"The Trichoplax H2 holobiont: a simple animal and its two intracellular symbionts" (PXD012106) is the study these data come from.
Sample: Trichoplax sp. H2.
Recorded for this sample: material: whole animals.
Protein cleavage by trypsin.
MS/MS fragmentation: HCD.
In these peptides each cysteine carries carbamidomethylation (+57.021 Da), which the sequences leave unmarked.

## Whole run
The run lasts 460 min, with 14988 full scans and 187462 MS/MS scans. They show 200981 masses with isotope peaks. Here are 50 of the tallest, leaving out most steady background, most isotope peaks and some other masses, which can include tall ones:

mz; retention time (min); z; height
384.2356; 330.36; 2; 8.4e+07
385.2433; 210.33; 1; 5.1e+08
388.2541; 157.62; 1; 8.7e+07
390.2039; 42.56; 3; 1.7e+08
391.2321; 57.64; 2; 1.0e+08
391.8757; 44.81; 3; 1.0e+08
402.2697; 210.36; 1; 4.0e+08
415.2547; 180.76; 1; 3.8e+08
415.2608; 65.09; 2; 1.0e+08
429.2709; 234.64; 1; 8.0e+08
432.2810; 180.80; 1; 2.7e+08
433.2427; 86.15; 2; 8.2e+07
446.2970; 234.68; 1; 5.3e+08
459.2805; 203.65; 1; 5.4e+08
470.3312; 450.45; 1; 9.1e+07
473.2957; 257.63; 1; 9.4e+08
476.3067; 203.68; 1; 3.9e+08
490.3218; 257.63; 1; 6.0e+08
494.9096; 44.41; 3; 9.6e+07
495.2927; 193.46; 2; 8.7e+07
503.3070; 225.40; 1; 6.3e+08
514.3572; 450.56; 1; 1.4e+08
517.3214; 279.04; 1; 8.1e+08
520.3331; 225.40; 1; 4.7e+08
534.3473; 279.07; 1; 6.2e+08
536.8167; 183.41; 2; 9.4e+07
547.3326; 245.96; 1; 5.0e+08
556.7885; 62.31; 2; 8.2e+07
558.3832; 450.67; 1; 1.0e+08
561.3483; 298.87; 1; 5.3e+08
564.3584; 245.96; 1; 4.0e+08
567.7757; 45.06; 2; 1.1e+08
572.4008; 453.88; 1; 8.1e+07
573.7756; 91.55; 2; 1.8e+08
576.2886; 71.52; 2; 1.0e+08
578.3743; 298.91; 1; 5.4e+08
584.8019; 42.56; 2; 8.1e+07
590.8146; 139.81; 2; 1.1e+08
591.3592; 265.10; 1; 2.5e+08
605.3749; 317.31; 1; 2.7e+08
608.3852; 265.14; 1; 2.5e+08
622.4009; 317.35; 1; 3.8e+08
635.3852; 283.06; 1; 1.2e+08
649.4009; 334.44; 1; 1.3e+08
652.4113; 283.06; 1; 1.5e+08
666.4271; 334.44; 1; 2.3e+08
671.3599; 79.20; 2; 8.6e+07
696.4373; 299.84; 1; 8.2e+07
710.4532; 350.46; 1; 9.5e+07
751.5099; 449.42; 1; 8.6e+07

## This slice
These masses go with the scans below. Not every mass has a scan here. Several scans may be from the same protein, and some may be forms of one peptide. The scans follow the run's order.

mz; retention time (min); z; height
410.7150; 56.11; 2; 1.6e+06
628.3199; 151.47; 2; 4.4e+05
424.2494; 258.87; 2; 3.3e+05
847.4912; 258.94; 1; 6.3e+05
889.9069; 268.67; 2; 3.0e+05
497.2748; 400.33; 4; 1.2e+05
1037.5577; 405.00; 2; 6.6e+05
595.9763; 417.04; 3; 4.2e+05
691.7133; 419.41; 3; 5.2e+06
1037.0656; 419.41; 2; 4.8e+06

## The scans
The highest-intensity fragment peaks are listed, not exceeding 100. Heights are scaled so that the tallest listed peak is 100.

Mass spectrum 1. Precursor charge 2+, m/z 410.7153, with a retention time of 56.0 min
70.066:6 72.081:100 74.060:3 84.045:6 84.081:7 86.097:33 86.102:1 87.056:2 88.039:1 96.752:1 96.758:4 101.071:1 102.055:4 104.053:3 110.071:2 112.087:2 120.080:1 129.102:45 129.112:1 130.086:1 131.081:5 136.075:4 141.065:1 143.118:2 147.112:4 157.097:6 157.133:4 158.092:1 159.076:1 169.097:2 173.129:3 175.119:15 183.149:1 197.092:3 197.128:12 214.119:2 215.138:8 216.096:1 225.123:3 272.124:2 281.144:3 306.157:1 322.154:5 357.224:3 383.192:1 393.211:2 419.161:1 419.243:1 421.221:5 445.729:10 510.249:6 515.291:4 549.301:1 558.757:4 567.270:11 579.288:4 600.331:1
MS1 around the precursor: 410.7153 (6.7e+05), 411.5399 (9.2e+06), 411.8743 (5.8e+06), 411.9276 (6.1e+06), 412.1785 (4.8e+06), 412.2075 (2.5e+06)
Best hit: unassigned

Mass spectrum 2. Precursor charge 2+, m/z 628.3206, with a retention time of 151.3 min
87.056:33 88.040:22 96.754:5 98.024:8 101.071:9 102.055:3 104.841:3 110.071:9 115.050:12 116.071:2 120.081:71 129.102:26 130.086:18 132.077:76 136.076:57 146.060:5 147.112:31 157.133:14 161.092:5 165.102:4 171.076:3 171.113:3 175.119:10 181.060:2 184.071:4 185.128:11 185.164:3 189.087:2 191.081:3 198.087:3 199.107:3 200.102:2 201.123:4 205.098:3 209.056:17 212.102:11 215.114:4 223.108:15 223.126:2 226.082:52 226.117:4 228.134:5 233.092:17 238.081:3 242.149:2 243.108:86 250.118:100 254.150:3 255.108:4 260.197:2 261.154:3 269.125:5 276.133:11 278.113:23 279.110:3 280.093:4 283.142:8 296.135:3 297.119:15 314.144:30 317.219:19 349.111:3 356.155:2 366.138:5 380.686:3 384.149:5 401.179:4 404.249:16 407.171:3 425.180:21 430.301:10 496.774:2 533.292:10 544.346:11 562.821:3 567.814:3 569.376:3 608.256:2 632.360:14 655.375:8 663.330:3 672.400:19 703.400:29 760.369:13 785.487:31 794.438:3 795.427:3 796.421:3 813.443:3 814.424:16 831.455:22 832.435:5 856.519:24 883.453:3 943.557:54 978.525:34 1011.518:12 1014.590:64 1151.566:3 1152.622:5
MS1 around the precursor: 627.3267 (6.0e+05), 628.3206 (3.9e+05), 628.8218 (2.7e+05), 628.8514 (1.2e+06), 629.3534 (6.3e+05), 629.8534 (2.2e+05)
Best hit: NYFQAVETGVK (0.99)
Annotation: 250.118 is a2, 120.081 is immonium F, 136.076 is immonium Y, 978.525 is y9, 87.056 is a1, 147.112 is y1, 703.400 is y7, 129.102 is y1-H2O, 278.113 is b2, 831.455 is y8, 425.180 is b3, 130.086 is y1-NH3, 814.424 is y8-NH3, 404.249 is y4, 632.360 is y6, 533.292 is y5, 101.071 is immonium Q, 813.443 is y8-H2O, 407.171 is b3-H2O, 102.055 is immonium E

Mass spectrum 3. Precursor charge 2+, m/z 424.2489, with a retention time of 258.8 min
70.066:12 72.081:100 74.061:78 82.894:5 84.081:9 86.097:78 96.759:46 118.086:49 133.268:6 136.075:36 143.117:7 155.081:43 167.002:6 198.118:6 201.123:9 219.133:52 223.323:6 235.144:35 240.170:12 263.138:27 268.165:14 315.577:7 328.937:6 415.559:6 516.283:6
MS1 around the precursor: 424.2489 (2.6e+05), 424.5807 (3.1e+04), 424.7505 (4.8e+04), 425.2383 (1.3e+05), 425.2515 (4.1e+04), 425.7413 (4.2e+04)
Best hit: YVVPGITV (0.99)
Annotation: 72.081 is immonium V, 74.061 is immonium T, 86.097 is immonium L/I, 219.133 is y2, 118.086 is y1, 155.081 is internal PG, 136.075 is immonium Y, 235.144 is a2, 263.138 is b2, 268.165 is internal PGI, 70.066 is immonium P, 201.123 is y2-H2O, 516.283 is b5

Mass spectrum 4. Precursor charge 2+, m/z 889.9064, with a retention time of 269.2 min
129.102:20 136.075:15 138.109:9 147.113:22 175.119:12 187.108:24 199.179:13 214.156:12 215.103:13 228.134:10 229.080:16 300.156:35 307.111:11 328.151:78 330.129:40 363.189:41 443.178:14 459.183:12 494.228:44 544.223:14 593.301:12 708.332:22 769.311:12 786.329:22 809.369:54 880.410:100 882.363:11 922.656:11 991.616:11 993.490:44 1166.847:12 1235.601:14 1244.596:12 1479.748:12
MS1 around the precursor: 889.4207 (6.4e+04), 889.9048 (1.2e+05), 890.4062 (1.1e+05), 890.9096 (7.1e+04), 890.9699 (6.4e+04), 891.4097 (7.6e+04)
Best hit: [Acetyl]-ADVDTNQIATDVMSEK (0.99)
Annotation: 880.410 is y8, 328.151 is b3, 809.369 is y7, 494.228 is y4, 993.490 is y9, 363.189 is y3, 330.129 is internal DVD, 300.156 is a3, 187.108 is internal DV-CO, 147.113 is y1, 786.329 is b7, 708.332 is y6, 129.102 is y1-H2O, 229.080 is b2, 544.223 is b5, 443.178 is b4, 1235.601 is y11, 215.103 is internal DV, 769.311 is b7-NH3, 459.183 is internal DTNQ, 593.301 is y5

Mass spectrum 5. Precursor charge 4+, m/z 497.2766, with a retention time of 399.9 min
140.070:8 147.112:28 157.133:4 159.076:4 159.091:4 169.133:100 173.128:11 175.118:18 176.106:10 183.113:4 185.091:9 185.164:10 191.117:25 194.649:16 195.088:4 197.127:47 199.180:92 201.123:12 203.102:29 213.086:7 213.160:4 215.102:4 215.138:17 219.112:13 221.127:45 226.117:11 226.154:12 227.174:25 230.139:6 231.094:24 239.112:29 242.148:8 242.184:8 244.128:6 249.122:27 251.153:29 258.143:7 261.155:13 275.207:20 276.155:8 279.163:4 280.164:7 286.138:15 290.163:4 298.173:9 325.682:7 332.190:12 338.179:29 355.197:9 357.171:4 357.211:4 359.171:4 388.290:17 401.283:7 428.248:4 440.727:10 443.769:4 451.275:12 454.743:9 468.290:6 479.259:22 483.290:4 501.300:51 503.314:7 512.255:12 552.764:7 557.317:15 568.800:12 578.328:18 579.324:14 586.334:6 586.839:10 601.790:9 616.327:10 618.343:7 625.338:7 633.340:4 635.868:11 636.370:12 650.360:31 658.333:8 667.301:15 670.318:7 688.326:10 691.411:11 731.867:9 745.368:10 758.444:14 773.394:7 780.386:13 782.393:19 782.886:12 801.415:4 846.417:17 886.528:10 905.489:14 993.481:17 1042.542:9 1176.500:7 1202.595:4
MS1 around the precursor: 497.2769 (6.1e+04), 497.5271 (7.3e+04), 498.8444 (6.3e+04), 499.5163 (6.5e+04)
Best hit: LIPVTFICHSSLDDIKK (0.90)
Annotation: 199.180 is a2, 147.112 is y1, 227.174 is b2, 275.207 is y2, 782.393 is y13^2+, 388.290 is y3, 194.649 is y3^2+, 905.489 is y8, 440.727 is y15^4+, 601.790 is y10^2+, 298.173 is internal PVT, 731.867 is y12^2+, 1042.542 is y9, 658.333 is y11^2+, 280.164 is internal PVT-H2O, 618.343 is y5, 503.314 is y4, 357.211 is y6-H2O^2+

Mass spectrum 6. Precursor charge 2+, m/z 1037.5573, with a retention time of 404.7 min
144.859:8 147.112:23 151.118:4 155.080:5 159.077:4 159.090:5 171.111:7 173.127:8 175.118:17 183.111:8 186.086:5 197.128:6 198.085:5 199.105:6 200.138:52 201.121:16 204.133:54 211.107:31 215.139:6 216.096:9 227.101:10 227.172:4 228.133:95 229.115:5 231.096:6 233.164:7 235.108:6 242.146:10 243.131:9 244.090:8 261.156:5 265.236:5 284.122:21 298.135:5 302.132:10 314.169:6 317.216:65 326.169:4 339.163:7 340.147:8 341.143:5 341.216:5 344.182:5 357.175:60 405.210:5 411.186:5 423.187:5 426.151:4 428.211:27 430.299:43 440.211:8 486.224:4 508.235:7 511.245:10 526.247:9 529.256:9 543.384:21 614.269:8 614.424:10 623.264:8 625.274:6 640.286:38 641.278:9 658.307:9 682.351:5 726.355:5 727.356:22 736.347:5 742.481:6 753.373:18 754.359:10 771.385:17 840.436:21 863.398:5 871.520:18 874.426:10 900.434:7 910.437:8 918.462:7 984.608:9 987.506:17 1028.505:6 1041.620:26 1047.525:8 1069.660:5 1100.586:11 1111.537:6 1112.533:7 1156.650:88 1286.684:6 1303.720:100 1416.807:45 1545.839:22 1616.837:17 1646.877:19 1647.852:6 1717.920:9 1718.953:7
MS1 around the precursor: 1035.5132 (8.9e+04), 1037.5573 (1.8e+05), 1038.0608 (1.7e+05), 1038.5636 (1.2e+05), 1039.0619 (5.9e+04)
Best hit: NLEATELFN[Deamidated]GIEQALILGK (0.99)
Annotation: 1303.720 is y12, 228.133 is b2, 1156.650 is y11, 317.216 is y3, 357.175 is b3, 204.133 is y2, 200.138 is a2, 1416.807 is y13, 430.299 is y4, 640.286 is b6-H2O, 211.107 is b2-NH3, 428.211 is b4, 1041.620 is y10, 147.112 is y1, 1545.839 is y14, 284.122 is internal EAT-H2O, 543.384 is y5, 1646.877 is y15, 753.373 is b7-H2O, 871.520 is y8, 771.385 is b7, 302.132 is internal EAT, 614.424 is y6, 754.359 is b7-NH3, 511.245 is b5-H2O, 529.256 is b5, 641.278 is b6-NH3, 658.307 is b6, 243.131 is internal LE, 984.608 is y9, 1717.920 is y16, 340.147 is b3-NH3, 171.111 is internal GI, 233.164 is internal LF-CO, 900.434 is b8-H2O, 339.163 is b3-H2O, 918.462 is b8, 231.096 is internal TE, 742.481 is y7, 314.169 is internal LEA, 215.139 is internal LE-CO, 1286.684 is y12-NH3, 344.182 is internal TEL, 411.186 is b4-NH3, 261.156 is internal LF, 326.169 is internal TEL-H2O, 227.172 is internal LI

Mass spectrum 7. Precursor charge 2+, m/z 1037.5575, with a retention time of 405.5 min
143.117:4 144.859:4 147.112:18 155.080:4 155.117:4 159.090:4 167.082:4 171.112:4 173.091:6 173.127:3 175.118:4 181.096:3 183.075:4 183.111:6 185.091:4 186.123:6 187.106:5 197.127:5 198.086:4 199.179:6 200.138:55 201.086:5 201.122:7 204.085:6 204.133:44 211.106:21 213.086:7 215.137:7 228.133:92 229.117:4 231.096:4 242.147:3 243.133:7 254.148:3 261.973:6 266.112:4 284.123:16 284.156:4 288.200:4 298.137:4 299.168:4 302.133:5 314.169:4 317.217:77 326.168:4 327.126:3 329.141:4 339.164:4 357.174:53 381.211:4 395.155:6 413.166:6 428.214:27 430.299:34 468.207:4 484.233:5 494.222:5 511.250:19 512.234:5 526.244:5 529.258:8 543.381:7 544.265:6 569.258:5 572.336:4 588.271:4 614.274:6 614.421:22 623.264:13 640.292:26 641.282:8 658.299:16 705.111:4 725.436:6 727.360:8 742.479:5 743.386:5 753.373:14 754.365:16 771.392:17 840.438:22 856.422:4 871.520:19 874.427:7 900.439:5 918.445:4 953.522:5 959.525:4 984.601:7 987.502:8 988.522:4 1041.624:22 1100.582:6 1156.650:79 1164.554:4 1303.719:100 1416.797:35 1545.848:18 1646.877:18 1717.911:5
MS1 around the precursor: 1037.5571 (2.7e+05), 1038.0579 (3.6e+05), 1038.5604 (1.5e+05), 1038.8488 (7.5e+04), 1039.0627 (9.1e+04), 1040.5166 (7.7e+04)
Same precursor as scan 6. Shared peaks include that scan's y9, y10, y11, y12, y13, y14, y15 and y16.
Best hit: NLEATELFN[Deamidated]GIEQALILGK (0.99)
Annotation: 1303.719 is y12, 228.133 is b2, 1156.650 is y11, 317.217 is y3, 200.138 is a2, 357.174 is b3, 204.133 is y2, 1416.797 is y13, 430.299 is y4, 428.214 is b4, 640.292 is b6-H2O, 1041.624 is y10, 614.421 is y6, 211.106 is b2-NH3, 871.520 is y8, 511.250 is b5-H2O, 1646.877 is y15, 147.112 is y1, 1545.848 is y14, 771.392 is b7, 284.123 is internal EAT-H2O, 658.299 is b6, 754.365 is b7-NH3, 753.373 is b7-H2O, 529.258 is b5, 543.381 is y5, 243.133 is internal LE, 213.086 is internal TE-H2O, 984.601 is y9, 215.137 is internal LE-CO, 186.123 is y2-H2O, 173.091 is internal AT, 742.479 is y7, 187.106 is y2-NH3, 512.234 is b5-NH3, 201.086 is internal EA, 900.439 is b8-H2O, 302.133 is internal EAT, 1717.911 is y16, 743.386 is a7, 918.445 is b8, 171.112 is internal GI, 155.080 is internal AT-H2O, 339.164 is b3-H2O, 314.169 is internal LEA, 231.096 is internal TE, 143.117 is internal GI-CO, 329.141 is internal EQA, 183.075 is internal EA-H2O

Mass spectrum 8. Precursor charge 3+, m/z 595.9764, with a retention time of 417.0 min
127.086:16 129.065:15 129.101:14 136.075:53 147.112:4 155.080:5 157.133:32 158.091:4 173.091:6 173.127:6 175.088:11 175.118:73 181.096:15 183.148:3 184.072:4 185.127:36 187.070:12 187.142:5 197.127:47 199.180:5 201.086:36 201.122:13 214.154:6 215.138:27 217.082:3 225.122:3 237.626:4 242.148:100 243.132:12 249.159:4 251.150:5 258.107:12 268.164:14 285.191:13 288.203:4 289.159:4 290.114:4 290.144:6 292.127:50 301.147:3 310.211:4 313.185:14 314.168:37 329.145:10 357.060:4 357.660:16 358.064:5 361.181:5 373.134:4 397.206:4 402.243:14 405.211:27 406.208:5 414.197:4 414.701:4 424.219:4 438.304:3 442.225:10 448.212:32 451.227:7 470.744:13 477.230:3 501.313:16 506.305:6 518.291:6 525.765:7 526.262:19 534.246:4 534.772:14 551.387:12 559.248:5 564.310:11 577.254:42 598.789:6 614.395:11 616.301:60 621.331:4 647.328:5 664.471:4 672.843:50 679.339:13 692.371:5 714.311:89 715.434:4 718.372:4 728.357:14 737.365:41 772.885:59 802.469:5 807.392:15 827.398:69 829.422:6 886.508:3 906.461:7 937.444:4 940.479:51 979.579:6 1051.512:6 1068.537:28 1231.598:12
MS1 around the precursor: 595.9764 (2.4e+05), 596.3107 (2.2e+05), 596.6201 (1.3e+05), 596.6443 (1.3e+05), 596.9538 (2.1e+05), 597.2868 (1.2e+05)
Best hit: GALAEIYQLLHESADR (0.99)
Annotation: 242.148 is b3, 714.311 is y6, 175.118 is y1, 827.398 is y7, 616.301 is y10^2+, 772.885 is y13^2+, 136.075 is immonium Y, 940.479 is y8, 292.127 is internal YQ, 672.843 is y11^2+, 577.254 is y5, 737.365 is y12^2+, 314.168 is internal LAE, 201.086 is internal AE, 185.127 is internal AL, 157.133 is internal AL-CO, 448.212 is y4, 1068.537 is y9, 405.211 is internal IYQ, 215.138 is internal EI-CO, 526.262 is y9-NH3^2+, 357.660 is y6^2+, 181.096 is y3^2+, 129.065 is b2, 534.772 is y9^2+, 313.185 is b4, 728.357 is y12-H2O^2+, 285.191 is a4, 470.744 is y8^2+, 1231.598 is y10, 243.132 is internal EI, 187.070 is internal AD, 442.225 is b5, 525.765 is y9-H2O^2+, 1051.512 is y9-NH3, 214.154 is a3, 173.091 is internal AE-CO, 518.291 is internal IYQL, 290.144 is y2, 829.422 is y14^2+, 559.248 is y5-H2O, 251.150 is internal LH, 361.181 is y3, 424.219 is b5-H2O, 718.372 is b7, 414.197 is y7^2+, 158.091 is y1-NH3, 217.082 is internal ES, 225.122 is internal EI-H2O, 477.230 is internal AEIY
Looks chimeric with: AMSIMNSFVQDIFER, charge 3, m/z 596.62; its peaks: 290.114 is b3, 451.227 is y3, 564.310 is y4, 679.339 is y5, 807.392 is y6, 906.461 is y7

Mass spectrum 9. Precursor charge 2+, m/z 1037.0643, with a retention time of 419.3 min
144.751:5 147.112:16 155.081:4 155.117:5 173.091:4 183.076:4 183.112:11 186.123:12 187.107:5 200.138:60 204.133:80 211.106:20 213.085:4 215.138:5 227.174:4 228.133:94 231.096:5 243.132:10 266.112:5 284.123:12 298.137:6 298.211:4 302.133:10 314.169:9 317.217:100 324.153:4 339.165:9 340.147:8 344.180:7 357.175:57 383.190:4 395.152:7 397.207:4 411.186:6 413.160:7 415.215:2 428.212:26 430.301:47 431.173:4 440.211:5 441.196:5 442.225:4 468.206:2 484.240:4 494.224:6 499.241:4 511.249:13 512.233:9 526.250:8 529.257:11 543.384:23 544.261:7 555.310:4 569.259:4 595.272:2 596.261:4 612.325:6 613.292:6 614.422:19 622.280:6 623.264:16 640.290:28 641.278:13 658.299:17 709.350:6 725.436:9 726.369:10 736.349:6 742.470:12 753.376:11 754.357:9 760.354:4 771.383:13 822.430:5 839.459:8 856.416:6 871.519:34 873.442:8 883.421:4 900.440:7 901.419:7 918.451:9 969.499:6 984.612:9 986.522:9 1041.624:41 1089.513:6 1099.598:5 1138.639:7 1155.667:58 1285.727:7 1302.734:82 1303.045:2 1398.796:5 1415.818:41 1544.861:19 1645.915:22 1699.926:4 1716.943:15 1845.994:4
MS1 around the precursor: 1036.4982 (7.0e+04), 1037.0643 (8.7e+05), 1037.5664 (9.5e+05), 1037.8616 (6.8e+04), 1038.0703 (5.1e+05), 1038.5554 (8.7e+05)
Relative to scan 6, this peptide measures about 0.99 Da lighter. Recurring here: that scan's y2, y3, y4, y5, y6, y8, y9 and y10. Shifted by that mass: scan 6's y11 to 1155.667, y12 to 1302.734, y13 to 1415.818, y14 to 1544.861, y15 to 1645.915.
Best hit: NLEATELFNGIEQALILGK (0.99)
Annotation: 317.217 is y3, 228.133 is b2, 1302.734 is y12, 204.133 is y2, 200.138 is a2, 1155.667 is y11, 357.175 is b3, 430.301 is y4, 1041.624 is y10, 1415.818 is y13, 871.519 is y8, 640.290 is b6-H2O, 428.212 is b4, 543.384 is y5, 1645.915 is y15, 211.106 is b2-NH3, 614.422 is y6, 1544.861 is y14, 658.299 is b6, 147.112 is y1, 1716.943 is y16, 771.383 is b7, 511.249 is b5-H2O, 641.278 is b6-NH3, 186.123 is y2-H2O, 284.123 is internal EAT-H2O, 529.257 is b5, 753.376 is b7-H2O, 243.132 is internal LE, 302.133 is internal EAT, 314.169 is internal LEA, 754.357 is b7-NH3, 984.612 is y9, 339.165 is b3-H2O, 918.451 is b8, 512.233 is b5-NH3, 340.147 is b3-NH3, 901.419 is b8-NH3, 900.440 is b8-H2O, 344.180 is internal TEL, 1138.639 is y11-NH3, 411.186 is b4-NH3, 1089.513 is b10, 231.096 is internal TE, 187.107 is y2-NH3, 1398.796 is y13-NH3, 215.138 is internal LE-CO, 173.091 is internal AT, 1845.994 is y17, 1699.926 is y16-NH3, 155.081 is internal AT-H2O, 442.225 is internal IEQA, 431.173 is internal EATE, 227.174 is internal LI, 298.211 is internal ALI, 213.085 is internal TE-H2O, 415.215 is internal LEAT

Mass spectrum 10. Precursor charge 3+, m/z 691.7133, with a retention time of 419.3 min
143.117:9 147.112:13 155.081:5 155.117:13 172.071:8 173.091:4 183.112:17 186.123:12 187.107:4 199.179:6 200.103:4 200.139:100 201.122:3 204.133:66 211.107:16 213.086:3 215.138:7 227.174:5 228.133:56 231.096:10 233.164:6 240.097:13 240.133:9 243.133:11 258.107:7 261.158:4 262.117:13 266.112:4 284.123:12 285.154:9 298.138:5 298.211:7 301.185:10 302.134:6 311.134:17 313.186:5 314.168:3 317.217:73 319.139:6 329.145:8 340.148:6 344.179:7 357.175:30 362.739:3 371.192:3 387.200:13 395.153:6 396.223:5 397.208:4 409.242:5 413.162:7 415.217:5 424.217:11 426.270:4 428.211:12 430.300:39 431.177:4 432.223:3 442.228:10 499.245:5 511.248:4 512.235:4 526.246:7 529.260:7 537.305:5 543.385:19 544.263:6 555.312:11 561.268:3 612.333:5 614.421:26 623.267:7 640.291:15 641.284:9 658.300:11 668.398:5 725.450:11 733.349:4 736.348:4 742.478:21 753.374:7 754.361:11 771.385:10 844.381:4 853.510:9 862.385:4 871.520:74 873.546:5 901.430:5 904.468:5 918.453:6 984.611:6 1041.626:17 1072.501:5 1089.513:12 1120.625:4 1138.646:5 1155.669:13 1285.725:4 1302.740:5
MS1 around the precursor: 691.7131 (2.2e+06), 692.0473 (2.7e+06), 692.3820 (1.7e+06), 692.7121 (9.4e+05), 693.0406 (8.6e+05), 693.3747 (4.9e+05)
Same neutral mass as scan 9, in a different charge state and at about the same time. Shared peaks include scan 9's y4, y5, y6, y8, y9, y10, y11 and y12.
Best hit: NLEATELFNGIEQALILGK (0.99)
Annotation: 200.139 is a2, 871.520 is y8, 317.217 is y3, 204.133 is y2, 228.133 is b2, 430.300 is y4, 357.175 is b3, 614.421 is y6, 742.478 is y7, 543.385 is y5, 1041.626 is y10, 311.134 is internal EQA-H2O, 211.107 is b2-NH3, 640.291 is b6-H2O, 147.112 is y1, 1155.669 is y11, 240.097 is internal EQ-H2O, 262.117 is internal FN, 284.123 is internal EAT-H2O, 1089.513 is b10, 428.211 is b4, 186.123 is y2-H2O, 658.300 is b6, 754.361 is b7-NH3, 243.133 is internal LE, 725.450 is y7-NH3, 771.385 is b7, 231.096 is internal TE, 442.228 is internal IEQA, 853.510 is y8-H2O, 285.154 is internal NGI, 329.145 is internal EQA, 172.071 is internal NG, 215.138 is internal LE-CO, 753.374 is b7-H2O, 344.179 is internal TEL, 258.107 is internal EQ, 298.211 is internal ALI, 529.260 is b5, 319.139 is internal FNG, 984.611 is y9, 302.134 is internal EAT, 199.179 is internal LI-CO, 918.453 is b8, 340.148 is b3-NH3, 233.164 is internal LF-CO, 1302.740 is y12, 901.430 is b8-NH3, 227.174 is internal LI, 155.081 is internal AT-H2O, 415.217 is internal LEAT, 313.186 is internal QAL, 1138.646 is y11-NH3, 426.270 is internal QALI, 511.248 is b5-H2O, 200.103 is internal QA, 431.177 is internal EATE, 187.107 is y2-NH3, 512.235 is b5-NH3, 261.158 is internal LF, 173.091 is internal AT, 213.086 is internal TE-H2O, 314.168 is internal LEA, 371.192 is internal IEQ, 432.223 is internal LFNG

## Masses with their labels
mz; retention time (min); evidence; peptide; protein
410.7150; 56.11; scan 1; unassigned; -
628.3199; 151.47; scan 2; NYFQAVETGVK; THUMP domain-containing protein (B3RMU9)
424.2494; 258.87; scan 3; YVVPGITV; Uncharacterized protein (B3S6R7)
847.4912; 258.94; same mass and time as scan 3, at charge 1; YVVPGITV; Uncharacterized protein (B3S6R7)
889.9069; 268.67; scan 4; [Acetyl]-ADVDTNQIATDVMSEK; Uncharacterized protein (B3S2H3)
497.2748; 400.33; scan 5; LIPVTFICHSSLDDIKK; THUMP domain-containing protein (B3RMU9)
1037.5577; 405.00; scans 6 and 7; NLEATELFN[Deamidated]GIEQALILGK; Uncharacterized protein (B3S6R7)
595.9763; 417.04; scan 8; GALAEIYQLLHESADR; THUMP domain-containing protein (B3RMU9)
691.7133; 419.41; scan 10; NLEATELFNGIEQALILGK; Uncharacterized protein (B3S6R7)
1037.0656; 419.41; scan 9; NLEATELFNGIEQALILGK; Uncharacterized protein (B3S6R7)

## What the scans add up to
- Scans 2, 5 and 8: 3 peptides of THUMP domain-containing protein (TRIADDRAFT_52935, B3RMU9, Trichoplax adhaerens). These scans cover residues 52-67, 105-115 and 151-167 of its 289 residues.
- Scans 3, 6, 7, 9 and 10: 2 peptides of Uncharacterized protein (TRIADDRAFT_59901, B3S6R7, Trichoplax adhaerens). These scans cover residues 263-281 and 386-393 of its 393 residues.